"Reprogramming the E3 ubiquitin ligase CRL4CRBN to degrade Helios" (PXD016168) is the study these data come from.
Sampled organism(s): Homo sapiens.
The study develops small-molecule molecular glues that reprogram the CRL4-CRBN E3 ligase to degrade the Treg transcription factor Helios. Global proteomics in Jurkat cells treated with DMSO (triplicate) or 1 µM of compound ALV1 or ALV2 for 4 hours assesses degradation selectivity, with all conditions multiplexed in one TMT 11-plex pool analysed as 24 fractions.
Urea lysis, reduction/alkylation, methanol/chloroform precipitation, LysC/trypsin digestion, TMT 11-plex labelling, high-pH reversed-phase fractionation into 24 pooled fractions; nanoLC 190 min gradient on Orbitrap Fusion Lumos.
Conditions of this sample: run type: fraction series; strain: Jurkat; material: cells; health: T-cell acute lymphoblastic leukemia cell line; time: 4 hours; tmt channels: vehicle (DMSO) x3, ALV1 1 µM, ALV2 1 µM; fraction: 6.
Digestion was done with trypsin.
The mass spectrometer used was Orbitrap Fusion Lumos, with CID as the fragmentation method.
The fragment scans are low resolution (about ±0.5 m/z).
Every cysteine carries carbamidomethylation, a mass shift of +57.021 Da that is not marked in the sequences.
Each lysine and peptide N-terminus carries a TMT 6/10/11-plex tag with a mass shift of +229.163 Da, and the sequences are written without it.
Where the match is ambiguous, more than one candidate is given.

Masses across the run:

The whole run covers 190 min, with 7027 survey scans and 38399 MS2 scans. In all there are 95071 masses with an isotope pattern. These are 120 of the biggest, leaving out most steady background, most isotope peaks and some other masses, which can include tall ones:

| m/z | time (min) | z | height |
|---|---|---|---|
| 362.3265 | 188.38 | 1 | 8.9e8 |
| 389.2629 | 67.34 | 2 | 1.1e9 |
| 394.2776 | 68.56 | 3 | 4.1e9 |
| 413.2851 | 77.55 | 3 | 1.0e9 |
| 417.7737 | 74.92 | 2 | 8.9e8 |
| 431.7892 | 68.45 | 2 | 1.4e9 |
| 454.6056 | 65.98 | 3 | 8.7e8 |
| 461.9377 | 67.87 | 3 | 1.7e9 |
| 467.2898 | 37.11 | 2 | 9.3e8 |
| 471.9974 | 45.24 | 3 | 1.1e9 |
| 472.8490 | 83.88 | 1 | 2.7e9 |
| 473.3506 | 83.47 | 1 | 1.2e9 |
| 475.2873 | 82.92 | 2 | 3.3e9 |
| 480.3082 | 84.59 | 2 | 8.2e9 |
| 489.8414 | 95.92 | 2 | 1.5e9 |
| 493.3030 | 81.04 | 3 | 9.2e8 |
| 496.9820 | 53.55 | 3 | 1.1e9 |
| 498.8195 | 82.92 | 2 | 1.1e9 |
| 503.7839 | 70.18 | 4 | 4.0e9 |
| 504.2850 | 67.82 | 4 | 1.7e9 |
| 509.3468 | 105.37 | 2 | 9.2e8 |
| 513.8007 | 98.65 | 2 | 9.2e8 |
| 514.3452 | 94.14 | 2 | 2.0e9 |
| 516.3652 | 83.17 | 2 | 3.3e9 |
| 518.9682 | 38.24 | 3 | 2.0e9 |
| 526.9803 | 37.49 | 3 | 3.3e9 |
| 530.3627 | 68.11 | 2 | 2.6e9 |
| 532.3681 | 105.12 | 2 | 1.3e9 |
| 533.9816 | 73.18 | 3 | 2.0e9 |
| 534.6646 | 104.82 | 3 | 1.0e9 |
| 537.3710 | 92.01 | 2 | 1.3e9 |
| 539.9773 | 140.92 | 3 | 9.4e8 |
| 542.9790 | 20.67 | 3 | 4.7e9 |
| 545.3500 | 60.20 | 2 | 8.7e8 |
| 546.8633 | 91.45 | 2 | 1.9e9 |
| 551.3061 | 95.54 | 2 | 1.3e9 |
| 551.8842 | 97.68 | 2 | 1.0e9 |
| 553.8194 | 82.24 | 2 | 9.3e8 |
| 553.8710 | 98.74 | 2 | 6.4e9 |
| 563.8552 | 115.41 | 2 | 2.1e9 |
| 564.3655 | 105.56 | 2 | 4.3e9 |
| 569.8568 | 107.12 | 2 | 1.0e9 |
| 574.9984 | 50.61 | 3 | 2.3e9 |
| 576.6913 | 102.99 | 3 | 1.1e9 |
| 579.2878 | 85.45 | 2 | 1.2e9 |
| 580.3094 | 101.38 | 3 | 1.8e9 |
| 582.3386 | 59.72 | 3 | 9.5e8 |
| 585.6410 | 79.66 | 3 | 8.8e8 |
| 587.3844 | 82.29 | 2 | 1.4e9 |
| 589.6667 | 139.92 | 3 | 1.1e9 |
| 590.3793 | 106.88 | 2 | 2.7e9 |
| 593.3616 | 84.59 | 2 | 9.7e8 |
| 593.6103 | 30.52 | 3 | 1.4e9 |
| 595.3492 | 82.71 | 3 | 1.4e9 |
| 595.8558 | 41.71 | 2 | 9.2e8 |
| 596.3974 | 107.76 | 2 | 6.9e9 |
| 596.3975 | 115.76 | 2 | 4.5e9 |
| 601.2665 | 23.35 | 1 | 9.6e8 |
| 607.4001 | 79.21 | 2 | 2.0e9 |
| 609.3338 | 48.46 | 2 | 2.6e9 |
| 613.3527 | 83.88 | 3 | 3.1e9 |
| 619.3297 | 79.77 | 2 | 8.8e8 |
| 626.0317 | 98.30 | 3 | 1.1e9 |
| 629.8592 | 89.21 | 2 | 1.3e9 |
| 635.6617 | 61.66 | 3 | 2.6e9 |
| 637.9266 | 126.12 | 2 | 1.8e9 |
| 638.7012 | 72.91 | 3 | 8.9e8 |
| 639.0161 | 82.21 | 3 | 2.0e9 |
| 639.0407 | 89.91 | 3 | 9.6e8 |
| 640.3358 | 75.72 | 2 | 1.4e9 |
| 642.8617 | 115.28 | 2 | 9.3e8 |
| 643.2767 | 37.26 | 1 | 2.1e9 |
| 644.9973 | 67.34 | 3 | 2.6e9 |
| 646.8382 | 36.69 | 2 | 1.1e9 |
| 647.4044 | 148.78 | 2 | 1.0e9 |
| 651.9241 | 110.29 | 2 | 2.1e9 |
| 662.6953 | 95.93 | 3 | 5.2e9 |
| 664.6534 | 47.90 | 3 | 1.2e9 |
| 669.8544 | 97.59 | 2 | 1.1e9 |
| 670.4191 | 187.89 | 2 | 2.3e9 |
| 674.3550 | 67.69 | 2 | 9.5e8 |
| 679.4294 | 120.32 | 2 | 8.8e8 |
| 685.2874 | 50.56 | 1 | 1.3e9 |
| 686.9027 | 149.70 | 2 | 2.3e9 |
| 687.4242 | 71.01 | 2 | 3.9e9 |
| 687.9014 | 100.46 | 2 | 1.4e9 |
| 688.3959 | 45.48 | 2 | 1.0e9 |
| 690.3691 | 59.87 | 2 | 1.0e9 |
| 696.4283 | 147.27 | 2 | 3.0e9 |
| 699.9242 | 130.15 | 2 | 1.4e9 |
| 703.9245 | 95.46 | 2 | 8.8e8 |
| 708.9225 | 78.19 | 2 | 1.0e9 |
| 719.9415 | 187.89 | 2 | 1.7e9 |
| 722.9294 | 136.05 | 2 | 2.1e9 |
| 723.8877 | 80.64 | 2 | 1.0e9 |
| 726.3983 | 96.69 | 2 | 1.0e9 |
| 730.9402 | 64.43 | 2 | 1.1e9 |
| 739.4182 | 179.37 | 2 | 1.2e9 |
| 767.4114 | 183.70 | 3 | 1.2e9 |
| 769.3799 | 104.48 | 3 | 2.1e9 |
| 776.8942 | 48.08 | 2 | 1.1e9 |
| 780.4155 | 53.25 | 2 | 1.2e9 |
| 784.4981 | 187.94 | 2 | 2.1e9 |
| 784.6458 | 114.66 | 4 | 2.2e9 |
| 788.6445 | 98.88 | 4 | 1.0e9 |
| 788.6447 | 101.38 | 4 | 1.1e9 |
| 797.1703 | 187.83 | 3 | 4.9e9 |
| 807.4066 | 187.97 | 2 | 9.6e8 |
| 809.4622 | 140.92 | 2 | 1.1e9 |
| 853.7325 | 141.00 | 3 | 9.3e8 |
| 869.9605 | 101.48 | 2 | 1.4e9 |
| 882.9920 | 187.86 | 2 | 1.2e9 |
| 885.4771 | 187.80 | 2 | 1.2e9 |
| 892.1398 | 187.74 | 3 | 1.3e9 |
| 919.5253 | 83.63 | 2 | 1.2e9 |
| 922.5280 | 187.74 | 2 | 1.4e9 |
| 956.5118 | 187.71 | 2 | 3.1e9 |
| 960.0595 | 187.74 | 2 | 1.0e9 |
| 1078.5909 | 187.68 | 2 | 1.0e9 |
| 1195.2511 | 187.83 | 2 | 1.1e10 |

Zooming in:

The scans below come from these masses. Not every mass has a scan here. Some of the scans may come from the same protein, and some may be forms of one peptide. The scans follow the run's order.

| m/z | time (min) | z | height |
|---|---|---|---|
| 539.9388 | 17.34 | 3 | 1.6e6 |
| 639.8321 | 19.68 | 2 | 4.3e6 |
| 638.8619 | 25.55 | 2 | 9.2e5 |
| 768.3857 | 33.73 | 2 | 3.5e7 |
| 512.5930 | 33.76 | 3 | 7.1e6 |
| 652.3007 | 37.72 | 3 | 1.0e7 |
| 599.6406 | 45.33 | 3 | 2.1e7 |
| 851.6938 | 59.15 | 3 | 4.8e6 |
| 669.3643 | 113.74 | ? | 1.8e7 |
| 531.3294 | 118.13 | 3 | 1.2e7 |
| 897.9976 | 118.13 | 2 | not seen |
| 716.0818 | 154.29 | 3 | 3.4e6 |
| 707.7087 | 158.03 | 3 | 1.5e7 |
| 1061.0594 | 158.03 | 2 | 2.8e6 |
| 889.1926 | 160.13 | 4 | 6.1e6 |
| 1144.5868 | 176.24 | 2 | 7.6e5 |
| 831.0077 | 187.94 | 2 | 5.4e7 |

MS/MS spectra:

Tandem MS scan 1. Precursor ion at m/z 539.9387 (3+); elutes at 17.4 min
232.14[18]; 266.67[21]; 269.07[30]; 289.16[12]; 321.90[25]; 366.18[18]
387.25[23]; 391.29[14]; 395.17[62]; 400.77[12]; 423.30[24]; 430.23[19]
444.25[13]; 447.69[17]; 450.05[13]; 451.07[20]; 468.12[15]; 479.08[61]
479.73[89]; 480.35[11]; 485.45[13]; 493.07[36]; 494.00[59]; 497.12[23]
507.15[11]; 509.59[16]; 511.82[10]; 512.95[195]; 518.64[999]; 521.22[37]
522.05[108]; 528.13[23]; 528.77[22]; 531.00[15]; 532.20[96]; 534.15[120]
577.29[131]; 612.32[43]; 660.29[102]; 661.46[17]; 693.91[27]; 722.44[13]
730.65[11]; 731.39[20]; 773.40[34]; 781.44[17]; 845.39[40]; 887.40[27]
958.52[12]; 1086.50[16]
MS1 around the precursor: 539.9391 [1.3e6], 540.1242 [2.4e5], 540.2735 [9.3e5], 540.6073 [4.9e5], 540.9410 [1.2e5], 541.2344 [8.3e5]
Best candidate: AEM[Oxidation]PGNLQHYGR (prob. 0.99)
Protein: Vacuolar fusion protein CCZ1 homolog (CCZ1, P86791)
Peak annotations: {"y4 2+": 266.67, "y6 2+": 387.25, "y3": 395.17, "b6 2+": 423.30, "b7 2+": 479.73, "y9-NH3 2+": 512.95, "y9 2+": 521.22, "y4": 532.20, "parent-H2O 3+": 534.15, "b3": 577.29, "b9 2+": 612.32, "y5": 660.29, "y5 iso1": 661.46, "b10 2+": 693.91, "b5": 731.39, "y6": 773.40, "b6": 845.39, "y7": 887.40, "b8": 1086.50}

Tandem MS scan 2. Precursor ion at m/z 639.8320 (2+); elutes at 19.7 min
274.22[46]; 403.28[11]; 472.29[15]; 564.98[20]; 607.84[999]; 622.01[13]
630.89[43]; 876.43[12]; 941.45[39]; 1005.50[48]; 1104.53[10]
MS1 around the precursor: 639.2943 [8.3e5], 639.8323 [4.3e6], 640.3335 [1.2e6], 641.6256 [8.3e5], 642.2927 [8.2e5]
Best candidate: IEQM[Oxidation]EEVR (prob. 0.90)
Protein: Nischarin (NISCH, Q9Y2I1)
Peak annotations: {"y2": 274.22, "y3": 403.28, "b2": 472.29, "parent-H2O 2+": 630.89, "b5": 876.43, "b6": 1005.50, "b7": 1104.53}

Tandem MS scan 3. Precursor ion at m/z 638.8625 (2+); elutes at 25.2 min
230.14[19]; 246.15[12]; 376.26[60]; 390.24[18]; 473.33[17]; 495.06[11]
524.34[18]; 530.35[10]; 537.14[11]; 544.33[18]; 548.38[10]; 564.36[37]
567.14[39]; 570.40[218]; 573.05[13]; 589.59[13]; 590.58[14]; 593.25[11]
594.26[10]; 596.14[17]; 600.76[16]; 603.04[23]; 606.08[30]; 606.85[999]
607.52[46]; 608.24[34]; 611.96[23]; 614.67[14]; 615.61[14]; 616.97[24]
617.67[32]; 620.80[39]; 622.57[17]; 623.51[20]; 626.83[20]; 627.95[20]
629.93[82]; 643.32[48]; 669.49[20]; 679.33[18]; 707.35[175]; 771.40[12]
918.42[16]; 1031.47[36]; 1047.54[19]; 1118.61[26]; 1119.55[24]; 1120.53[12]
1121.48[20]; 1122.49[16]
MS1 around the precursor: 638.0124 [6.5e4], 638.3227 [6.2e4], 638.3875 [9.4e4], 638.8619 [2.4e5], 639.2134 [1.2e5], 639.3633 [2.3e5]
Best candidate: CM[Oxidation]AVPPK (prob. 0.99)
Protein: Lariat debranching enzyme (DBR1, Q9UK59)
Peak annotations: {"y1": 376.26, "y3": 570.40, "b3": 608.24, "parent-H2O 2+": 629.93, "y4": 669.49, "b4": 707.35}

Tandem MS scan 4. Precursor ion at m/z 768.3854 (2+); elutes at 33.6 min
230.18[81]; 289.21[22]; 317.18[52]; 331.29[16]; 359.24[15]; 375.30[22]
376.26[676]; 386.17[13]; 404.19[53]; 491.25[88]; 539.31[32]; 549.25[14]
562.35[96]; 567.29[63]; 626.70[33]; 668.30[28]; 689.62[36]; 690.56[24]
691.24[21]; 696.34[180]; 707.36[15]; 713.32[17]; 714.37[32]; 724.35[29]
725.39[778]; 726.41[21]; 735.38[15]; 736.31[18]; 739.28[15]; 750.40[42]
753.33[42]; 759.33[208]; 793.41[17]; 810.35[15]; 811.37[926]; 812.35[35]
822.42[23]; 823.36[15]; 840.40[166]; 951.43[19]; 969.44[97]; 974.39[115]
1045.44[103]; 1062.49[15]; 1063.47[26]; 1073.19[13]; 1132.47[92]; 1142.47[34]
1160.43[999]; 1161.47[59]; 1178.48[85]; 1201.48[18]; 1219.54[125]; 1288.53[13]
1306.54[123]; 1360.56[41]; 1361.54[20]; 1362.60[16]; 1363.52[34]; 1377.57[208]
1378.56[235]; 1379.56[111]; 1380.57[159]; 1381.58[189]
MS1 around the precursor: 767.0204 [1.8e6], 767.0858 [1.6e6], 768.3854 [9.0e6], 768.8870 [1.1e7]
Best candidate: SSYEDYADK (prob. 0.99)
Protein: Bromodomain-containing protein 9 (BRD9, Q9H8M2)
Peak annotations: {"a1": 289.21, "b1": 317.18, "y1 or a2": 376.26, "b2-H2O": 386.17, "b2": 404.19, "y2": 491.25, "a3": 539.31, "b3-H2O": 549.25, "y3": 562.35, "b3": 567.29, "a4": 668.30, "b4": 696.34, "y4-H2O": 707.36, "y4": 725.39, "y4 iso1": 726.41, "parent-H2O 2+": 759.33, "b5": 811.37, "b5 iso1": 812.35, "y5-H2O": 822.42, "y5": 840.40, "y6-H2O": 951.43, "y6": 969.44, "b6": 974.39, "b7": 1045.44, "y7": 1132.47, "b8-H2O": 1142.47, "b8": 1160.43, "b8 iso1": 1161.47, "y8": 1219.54}

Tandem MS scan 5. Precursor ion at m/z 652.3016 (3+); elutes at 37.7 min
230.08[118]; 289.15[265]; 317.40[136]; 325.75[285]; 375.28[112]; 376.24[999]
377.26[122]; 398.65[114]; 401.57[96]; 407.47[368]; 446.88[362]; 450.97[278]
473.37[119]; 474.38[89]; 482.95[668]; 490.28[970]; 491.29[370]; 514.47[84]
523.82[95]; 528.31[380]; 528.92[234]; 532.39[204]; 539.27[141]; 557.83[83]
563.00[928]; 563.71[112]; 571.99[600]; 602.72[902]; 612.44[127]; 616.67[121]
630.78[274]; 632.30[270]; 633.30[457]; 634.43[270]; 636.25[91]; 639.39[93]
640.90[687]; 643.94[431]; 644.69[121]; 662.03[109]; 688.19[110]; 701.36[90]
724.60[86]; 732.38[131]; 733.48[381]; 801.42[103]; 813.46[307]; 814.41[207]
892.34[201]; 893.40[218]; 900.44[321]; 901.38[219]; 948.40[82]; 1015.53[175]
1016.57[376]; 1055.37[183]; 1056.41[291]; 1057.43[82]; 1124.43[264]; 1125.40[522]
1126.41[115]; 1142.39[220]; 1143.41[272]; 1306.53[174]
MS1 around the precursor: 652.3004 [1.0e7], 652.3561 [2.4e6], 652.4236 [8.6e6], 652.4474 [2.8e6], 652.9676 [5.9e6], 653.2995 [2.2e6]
Best candidate: VCDQCYSYCNK (prob. 0.99)
Protein: Zinc finger FYVE domain-containing protein 26 (ZFYVE26, Q68DK2)
Peak annotations: {"y3 2+": 325.75, "y1": 376.24, "y1 iso1": 377.26, "y4 2+": 407.47, "b5 2+": 446.88, "y5 2+": 450.97, "y2-NH3": 473.37, "y2": 490.28, "y2 iso1": 491.29, "b6 2+": 528.31, "y6 2+": 532.39, "b7-H2O 2+": 563.00, "b7 2+": 571.99, "y7 2+": 612.44, "y3-H2O": 632.30, "b4": 732.38, "b9 2+": 733.48, "y4": 813.46, "y4 iso1": 814.41, "b5": 892.34, "y5": 900.44, "y5 iso1": 901.38, "b6": 1055.37, "b7-H2O": 1124.43, "b7": 1142.39}

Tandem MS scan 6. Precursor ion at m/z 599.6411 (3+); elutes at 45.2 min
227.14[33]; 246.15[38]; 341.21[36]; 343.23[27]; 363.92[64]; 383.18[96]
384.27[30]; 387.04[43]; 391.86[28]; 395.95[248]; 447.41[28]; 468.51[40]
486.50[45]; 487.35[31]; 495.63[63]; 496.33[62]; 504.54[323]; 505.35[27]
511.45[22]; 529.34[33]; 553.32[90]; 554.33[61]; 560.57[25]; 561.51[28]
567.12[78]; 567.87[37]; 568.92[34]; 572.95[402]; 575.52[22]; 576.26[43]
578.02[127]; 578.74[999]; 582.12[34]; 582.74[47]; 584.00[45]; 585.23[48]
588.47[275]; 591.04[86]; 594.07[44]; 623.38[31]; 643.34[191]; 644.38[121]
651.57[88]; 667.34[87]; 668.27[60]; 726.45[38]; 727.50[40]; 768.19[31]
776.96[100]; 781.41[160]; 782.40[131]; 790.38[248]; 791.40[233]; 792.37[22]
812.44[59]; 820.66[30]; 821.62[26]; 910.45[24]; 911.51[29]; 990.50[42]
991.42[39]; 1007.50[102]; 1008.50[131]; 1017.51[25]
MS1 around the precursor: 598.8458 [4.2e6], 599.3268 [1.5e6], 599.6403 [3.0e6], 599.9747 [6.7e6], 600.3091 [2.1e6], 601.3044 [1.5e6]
Best candidate: LWNM[Oxidation]PENNGLHAR (prob. 0.99)
Protein: Lariat debranching enzyme (DBR1, Q9UK59)
Peak annotations: {"y2": 246.15, "b1": 343.23, "y3": 383.18, "y3 iso1": 384.27, "b4 2+": 395.95, "y4": 496.33, "y9 2+": 504.54, "b2": 529.34, "y5": 553.32, "y10 2+": 578.02, "b3": 643.34, "b9 2+": 651.57, "y6": 667.34, "y7": 781.41, "b4": 790.38, "y8": 910.45, "y9-NH3": 990.50, "y9": 1007.50}

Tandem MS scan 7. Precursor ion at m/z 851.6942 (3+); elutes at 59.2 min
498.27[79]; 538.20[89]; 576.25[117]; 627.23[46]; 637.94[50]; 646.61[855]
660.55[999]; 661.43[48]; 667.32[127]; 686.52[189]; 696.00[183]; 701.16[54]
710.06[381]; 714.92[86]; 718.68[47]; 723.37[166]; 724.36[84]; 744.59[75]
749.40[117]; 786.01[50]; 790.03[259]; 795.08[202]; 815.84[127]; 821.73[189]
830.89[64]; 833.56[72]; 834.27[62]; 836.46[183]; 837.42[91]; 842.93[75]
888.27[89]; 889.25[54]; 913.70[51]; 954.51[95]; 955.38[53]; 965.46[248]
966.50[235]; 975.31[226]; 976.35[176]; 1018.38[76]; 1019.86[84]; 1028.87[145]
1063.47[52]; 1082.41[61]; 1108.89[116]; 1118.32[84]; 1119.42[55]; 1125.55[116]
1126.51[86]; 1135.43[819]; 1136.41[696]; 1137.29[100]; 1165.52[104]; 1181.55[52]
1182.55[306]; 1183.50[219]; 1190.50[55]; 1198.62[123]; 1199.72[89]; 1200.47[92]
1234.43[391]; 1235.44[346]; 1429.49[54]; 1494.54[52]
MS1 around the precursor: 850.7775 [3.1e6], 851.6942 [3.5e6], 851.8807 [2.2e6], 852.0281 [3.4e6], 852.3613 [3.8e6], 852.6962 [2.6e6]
Best candidate: SCVFLECGHVCSCTECYR (prob. 0.99)
Protein: Mitochondrial ubiquitin ligase activator of NFKB 1 (MUL1, Q969V5)
Peak annotations: {"y3": 498.27, "b3": 576.25, "y4": 627.23, "b9 2+": 660.55, "y10 2+": 686.52, "b10 2+": 710.06, "y11 2+": 714.92, "b4": 723.37, "b4 iso1": 724.36, "b11 2+": 790.03, "y12 2+": 795.08, "b12 2+": 833.56, "b5": 836.46, "b5 iso1": 837.42, "y6": 888.27, "y6 iso1": 889.25, "b6": 965.46, "y7": 975.31, "y7 iso1": 976.35, "b15 2+": 1028.87, "b16 2+": 1108.89, "y8-NH3": 1118.32, "y8-NH3 iso1": 1119.42, "b7": 1125.55, "b7 iso1": 1126.51, "y8": 1135.43, "y8 iso1": 1136.41, "b8": 1182.55, "b8 iso1": 1183.50, "y9": 1234.43, "y9 iso1": 1235.44}

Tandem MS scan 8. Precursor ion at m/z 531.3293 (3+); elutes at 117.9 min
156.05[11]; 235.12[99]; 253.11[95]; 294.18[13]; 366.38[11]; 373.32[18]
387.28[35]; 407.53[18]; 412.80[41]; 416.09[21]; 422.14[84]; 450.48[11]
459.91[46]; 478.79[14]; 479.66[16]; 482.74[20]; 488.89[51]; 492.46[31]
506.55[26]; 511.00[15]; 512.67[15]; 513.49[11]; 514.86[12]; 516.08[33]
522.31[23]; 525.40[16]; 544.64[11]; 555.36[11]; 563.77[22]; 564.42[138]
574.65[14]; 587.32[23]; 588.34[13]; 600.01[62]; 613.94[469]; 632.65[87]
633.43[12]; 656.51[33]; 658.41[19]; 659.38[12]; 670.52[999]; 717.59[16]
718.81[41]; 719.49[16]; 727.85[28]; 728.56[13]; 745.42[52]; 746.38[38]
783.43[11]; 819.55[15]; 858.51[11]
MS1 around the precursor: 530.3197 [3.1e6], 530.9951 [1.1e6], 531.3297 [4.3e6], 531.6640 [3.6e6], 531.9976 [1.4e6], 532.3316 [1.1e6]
Best candidate: KWPISGVLPH (prob. 0.99)
Protein: GDH/6PGL endoplasmic bifunctional protein (H6PD, O95479)
Peak annotations: {"y2-H2O": 235.12, "y2": 253.11, "b2 2+": 387.28, "b4 2+": 492.46, "y5": 522.31, "b6 2+": 564.42, "b1": 587.32, "b7 2+": 613.94, "b8 2+": 670.52, "b9 2+": 718.81, "a2": 745.42}

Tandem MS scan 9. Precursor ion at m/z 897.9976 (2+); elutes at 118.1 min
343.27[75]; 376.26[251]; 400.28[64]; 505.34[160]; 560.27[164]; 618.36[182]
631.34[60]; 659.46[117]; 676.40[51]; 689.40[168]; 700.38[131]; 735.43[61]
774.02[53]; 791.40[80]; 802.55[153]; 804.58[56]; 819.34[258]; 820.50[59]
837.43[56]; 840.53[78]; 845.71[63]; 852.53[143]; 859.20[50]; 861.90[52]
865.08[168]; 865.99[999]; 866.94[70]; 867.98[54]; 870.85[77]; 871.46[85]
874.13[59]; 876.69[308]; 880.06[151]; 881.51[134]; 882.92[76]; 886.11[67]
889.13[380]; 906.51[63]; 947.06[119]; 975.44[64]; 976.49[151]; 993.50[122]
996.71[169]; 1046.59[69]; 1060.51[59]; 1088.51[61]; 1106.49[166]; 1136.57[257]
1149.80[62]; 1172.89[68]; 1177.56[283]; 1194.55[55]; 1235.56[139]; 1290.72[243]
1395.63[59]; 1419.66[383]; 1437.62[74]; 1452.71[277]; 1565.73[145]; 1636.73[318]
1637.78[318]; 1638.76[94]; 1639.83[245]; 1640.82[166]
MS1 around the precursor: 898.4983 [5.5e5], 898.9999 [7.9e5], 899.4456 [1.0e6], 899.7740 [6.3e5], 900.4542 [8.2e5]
Best candidate: LGCVCSSLALEK (prob. 0.99)
Protein: MAX gene-associated protein (MGA, Q8IWI9)
Peak annotations: {"b1": 343.27, "y1": 376.26, "b2": 400.28, "y2": 505.34, "b3": 560.27, "y3": 618.36, "a4": 631.34, "b4": 659.46, "y4": 689.40, "a5": 791.40, "y5": 802.55, "b5": 819.34, "b5 iso1": 820.50, "y6-H2O": 871.46, "parent-H2O 2+": 889.13, "b6": 906.51, "b7-H2O": 975.44, "y7": 976.49, "b7": 993.50, "b8-H2O": 1088.51, "b8": 1106.49, "y8": 1136.57, "b9": 1177.56, "y9": 1235.56, "b10": 1290.72, "y10": 1395.63, "b11": 1419.66, "y11": 1452.71}

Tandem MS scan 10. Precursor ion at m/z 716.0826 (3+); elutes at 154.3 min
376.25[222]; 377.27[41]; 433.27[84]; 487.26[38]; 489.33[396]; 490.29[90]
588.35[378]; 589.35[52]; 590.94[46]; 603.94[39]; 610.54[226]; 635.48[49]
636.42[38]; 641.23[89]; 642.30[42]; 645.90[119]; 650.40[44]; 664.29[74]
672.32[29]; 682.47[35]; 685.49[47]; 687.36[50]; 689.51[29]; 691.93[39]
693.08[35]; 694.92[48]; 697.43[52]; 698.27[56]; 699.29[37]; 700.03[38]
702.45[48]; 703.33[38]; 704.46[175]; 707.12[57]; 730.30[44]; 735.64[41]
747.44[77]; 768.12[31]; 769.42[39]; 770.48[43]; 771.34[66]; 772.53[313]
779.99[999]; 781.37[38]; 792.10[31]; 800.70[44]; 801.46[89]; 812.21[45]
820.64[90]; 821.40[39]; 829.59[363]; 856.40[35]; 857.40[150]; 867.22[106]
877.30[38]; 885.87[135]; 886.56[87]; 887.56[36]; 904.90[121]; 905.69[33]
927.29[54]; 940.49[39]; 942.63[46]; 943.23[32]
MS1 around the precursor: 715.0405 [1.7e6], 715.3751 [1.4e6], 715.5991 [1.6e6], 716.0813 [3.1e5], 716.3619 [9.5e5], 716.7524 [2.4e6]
Best candidate: VASPLDQNGSFNVVIK (prob. 0.99)
Protein: MAX gene-associated protein (MGA, Q8IWI9)
Peak annotations: {"y1": 376.25, "y1 iso1": 377.27, "b3": 487.26, "y2": 489.33, "y2 iso1": 490.29, "y3": 588.35, "y3 iso1": 589.35, "y4": 687.36, "b5": 697.43, "b13 2+": 779.99, "y5": 801.46, "b14-H2O 2+": 820.64, "b14 2+": 829.59, "b15 2+": 885.87, "b7": 940.49}

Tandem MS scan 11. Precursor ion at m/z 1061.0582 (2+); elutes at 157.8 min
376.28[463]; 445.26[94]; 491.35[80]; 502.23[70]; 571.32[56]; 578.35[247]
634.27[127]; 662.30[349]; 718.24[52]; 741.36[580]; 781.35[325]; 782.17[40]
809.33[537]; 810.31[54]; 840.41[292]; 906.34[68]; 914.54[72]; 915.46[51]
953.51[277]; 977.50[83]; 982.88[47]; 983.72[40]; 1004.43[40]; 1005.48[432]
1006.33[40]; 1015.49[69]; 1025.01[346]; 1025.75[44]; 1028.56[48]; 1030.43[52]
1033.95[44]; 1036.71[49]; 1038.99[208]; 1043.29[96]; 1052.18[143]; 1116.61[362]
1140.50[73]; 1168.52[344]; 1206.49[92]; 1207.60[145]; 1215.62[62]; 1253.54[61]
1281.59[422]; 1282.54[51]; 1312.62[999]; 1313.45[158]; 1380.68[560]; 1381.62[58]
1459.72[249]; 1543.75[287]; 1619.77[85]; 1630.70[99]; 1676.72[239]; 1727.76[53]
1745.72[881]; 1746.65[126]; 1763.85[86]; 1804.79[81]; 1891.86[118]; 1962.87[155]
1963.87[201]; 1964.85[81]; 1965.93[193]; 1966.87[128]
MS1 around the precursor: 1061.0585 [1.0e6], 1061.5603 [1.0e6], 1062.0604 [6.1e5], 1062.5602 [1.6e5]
Best candidate: SQGCFPVYLVYSDK (prob. 0.99)
Protein: Nischarin (NISCH, Q9Y2I1)
Peak annotations: {"y1": 376.28, "b2": 445.26, "y2": 491.35, "b3": 502.23, "y3": 578.35, "a4": 634.27, "b4": 662.30, "y4": 741.36, "a5": 781.35, "b5": 809.33, "y5": 840.41, "b6": 906.34, "y6": 953.51, "a7": 977.50, "b7": 1005.48, "b7 iso1": 1006.33, "parent-H2O 2+": 1052.18, "y7": 1116.61, "a8": 1140.50, "b8": 1168.52, "y8": 1215.62, "a9": 1253.54, "b9": 1281.59, "b9 iso1": 1282.54, "y9": 1312.62, "y9 iso1": 1313.45, "b10": 1380.68, "b10 iso1": 1381.62, "y10": 1459.72, "b11": 1543.75, "y11": 1619.77, "b12": 1630.70, "y12": 1676.72, "b13-H2O": 1727.76, "b13": 1745.72, "b13 iso1": 1746.65, "y13": 1804.79}

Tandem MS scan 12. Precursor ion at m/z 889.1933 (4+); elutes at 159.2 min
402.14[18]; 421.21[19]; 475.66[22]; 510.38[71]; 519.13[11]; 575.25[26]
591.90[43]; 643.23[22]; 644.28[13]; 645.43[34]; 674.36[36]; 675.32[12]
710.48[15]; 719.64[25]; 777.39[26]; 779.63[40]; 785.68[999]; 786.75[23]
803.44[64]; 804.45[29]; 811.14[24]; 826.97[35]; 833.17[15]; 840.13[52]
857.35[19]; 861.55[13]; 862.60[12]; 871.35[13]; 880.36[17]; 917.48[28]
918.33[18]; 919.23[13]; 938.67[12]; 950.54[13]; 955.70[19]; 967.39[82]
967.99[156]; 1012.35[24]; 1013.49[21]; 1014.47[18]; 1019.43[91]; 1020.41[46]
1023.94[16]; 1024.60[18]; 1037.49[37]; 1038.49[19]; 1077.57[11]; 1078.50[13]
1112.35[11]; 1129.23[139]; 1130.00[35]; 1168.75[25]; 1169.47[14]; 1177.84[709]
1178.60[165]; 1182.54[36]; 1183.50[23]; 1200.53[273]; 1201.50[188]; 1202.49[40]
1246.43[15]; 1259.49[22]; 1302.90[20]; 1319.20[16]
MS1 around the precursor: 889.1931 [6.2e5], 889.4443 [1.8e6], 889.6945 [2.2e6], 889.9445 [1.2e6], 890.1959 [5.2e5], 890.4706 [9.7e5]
Best candidate: GCQVEFSYPPLIPGDGHDSHTLPEEWK (prob. 0.99)
Protein: Late secretory pathway protein AVL9 homolog (AVL9, Q8NBF6)
Peak annotations: {"b3": 575.25, "y19 3+": 785.68, "y5": 917.48, "y5 iso1": 918.33, "y15 2+": 967.39, "b7-H2O": 1019.43, "b7": 1037.49, "b7 iso1": 1038.49, "y18 2+": 1129.23, "y19-H2O 2+": 1168.75, "y19 2+": 1177.84, "b8-H2O": 1182.54, "b8": 1200.53, "b8 iso1": 1201.50, "y21 2+": 1302.90}

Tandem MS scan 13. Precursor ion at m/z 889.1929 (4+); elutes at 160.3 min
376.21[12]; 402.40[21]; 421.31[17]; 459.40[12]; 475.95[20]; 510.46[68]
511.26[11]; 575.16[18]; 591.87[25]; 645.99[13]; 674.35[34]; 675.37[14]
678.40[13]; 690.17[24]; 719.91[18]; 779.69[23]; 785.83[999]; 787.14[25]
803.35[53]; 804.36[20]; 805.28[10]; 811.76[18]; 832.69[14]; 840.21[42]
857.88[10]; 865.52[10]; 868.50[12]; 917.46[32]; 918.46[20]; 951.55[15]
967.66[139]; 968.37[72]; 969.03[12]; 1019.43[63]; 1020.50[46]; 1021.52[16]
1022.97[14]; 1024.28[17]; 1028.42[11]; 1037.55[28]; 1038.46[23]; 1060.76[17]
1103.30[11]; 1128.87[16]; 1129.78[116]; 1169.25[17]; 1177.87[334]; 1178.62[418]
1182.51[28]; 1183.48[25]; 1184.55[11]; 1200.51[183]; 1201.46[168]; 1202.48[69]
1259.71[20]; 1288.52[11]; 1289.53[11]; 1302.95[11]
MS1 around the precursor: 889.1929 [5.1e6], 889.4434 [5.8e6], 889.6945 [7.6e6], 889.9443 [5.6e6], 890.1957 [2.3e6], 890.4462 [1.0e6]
Same precursor as scan 12. The peaks in common include scan 12's b7, b8, y5, y15 2+, y19 2+ and y19 3+.
Best candidate: GCQVEFSYPPLIPGDGHDSHTLPEEWK (prob. 0.99)
Protein: Late secretory pathway protein AVL9 homolog (AVL9, Q8NBF6)
Peak annotations: {"y19 3+": 785.83, "y5": 917.46, "y5 iso1": 918.46, "y15 2+": 967.66, "b7-H2O": 1019.43, "b7": 1037.55, "b7 iso1": 1038.46, "y19 2+": 1177.87, "b8-H2O": 1182.51, "b8": 1200.51, "b8 iso1": 1201.46}

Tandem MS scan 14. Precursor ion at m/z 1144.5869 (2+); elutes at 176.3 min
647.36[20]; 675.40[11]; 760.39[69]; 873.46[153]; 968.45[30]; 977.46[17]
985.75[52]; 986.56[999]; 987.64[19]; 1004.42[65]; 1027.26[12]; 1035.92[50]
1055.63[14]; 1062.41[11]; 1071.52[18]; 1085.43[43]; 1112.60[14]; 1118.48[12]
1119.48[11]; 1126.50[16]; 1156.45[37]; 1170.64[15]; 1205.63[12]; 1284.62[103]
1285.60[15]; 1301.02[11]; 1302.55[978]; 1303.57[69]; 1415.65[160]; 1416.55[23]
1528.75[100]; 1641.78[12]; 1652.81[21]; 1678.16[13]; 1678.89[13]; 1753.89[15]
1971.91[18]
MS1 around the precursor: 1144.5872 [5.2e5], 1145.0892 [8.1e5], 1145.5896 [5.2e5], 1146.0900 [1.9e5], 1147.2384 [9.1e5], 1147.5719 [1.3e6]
Best candidate: DSNTILLPSNPGDVTSMVAQ (prob. 0.99)
Protein: Stomatin-like protein 2, mitochondrial (STOML2, Q9UJZ1)
Peak annotations: {"b4": 647.36, "b5": 760.39, "b6": 873.46, "b7-H2O": 968.45, "b7": 986.56, "b7 iso1": 987.64, "y10": 1004.42, "b9": 1170.64, "b10": 1284.62, "y13": 1302.55, "y13 iso1": 1303.57, "y14": 1415.65, "y14 iso1": 1416.55, "y15": 1528.75, "b14": 1652.81, "b15": 1753.89}

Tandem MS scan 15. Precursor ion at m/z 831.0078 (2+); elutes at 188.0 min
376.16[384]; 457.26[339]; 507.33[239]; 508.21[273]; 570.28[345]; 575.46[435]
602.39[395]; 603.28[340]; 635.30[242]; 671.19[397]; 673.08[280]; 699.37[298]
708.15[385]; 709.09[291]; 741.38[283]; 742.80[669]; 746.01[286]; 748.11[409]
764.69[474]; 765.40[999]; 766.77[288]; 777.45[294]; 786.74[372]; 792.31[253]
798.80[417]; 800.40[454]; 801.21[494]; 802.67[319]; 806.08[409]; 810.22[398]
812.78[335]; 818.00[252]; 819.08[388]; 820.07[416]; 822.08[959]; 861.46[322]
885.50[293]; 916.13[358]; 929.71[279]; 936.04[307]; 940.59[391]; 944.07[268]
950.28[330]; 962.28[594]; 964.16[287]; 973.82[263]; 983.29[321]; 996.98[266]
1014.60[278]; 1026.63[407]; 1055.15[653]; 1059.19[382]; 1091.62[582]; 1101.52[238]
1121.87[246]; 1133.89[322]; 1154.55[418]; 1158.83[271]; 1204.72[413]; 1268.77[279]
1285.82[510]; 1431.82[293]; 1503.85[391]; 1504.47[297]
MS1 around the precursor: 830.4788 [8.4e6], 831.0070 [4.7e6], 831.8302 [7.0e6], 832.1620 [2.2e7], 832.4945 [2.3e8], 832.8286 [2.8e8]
Best candidate: NILETLLQMK (prob. 0.99)
Protein: Small ribosomal subunit protein mS35 (MRPS35, P82673)
Peak annotations: {"y1": 376.16, "b2": 457.26, "y2": 507.33, "b3": 570.28, "y3": 635.30, "b4": 699.37, "b5": 800.40, "parent-H2O 2+": 822.08, "y5": 861.46, "a6": 885.50, "y6": 962.28, "b7": 1026.63, "y7": 1091.62, "b8": 1154.55, "y8": 1204.72, "b9-NH3": 1268.77, "b9": 1285.82}

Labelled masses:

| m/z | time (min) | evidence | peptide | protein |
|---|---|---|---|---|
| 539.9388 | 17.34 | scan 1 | AEM[Oxidation]PGNLQHYGR | CCZ1 |
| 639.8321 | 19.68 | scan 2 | IEQM[Oxidation]EEVR | NISCH |
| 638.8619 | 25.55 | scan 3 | CM[Oxidation]AVPPK | DBR1 |
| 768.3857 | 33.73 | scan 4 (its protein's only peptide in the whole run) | SSYEDYADK | BRD9 (rests on one peptide) |
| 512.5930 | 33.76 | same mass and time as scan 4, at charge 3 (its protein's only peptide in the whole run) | SSYEDYADK | BRD9 (rests on one peptide) |
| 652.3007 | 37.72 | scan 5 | VCDQCYSYCNK | ZFYVE26 |
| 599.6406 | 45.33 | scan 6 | LWNM[Oxidation]PENNGLHAR | DBR1 |
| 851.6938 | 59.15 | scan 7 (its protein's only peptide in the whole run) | SCVFLECGHVCSCTECYR | MUL1 (rests on one peptide) |
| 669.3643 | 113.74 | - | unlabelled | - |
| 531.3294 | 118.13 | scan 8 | KWPISGVLPH | H6PD |
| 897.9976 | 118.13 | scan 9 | LGCVCSSLALEK | MGA |
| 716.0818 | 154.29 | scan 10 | VASPLDQNGSFNVVIK | MGA |
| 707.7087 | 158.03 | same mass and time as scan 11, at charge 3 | SQGCFPVYLVYSDK | NISCH |
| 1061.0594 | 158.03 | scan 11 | SQGCFPVYLVYSDK | NISCH |
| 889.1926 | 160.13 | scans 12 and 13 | GCQVEFSYPPLIPGDGHDSHTLPEEWK | AVL9 |
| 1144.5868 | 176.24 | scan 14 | DSNTILLPSNPGDVTSMVAQ | STOML2 |
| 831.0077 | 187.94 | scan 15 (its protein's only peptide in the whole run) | NILETLLQMK | MRPS35 (rests on one peptide) |

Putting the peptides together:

- Scans 2 and 11: 2 peptides of Nischarin (NISCH, Q9Y2I1). These scans cover residues 389-396 and 852-865 of its 1504 residues.
- Scans 3 and 6: 2 peptides of Lariat debranching enzyme (DBR1, Q9UK59). These scans cover residues 51-57 and 302-314 of its 544 residues.
- Scans 9 and 10: 2 peptides of MAX gene-associated protein (MGA, Q8IWI9). These scans cover residues 367-382 and 1054-1065 of its 3065 residues.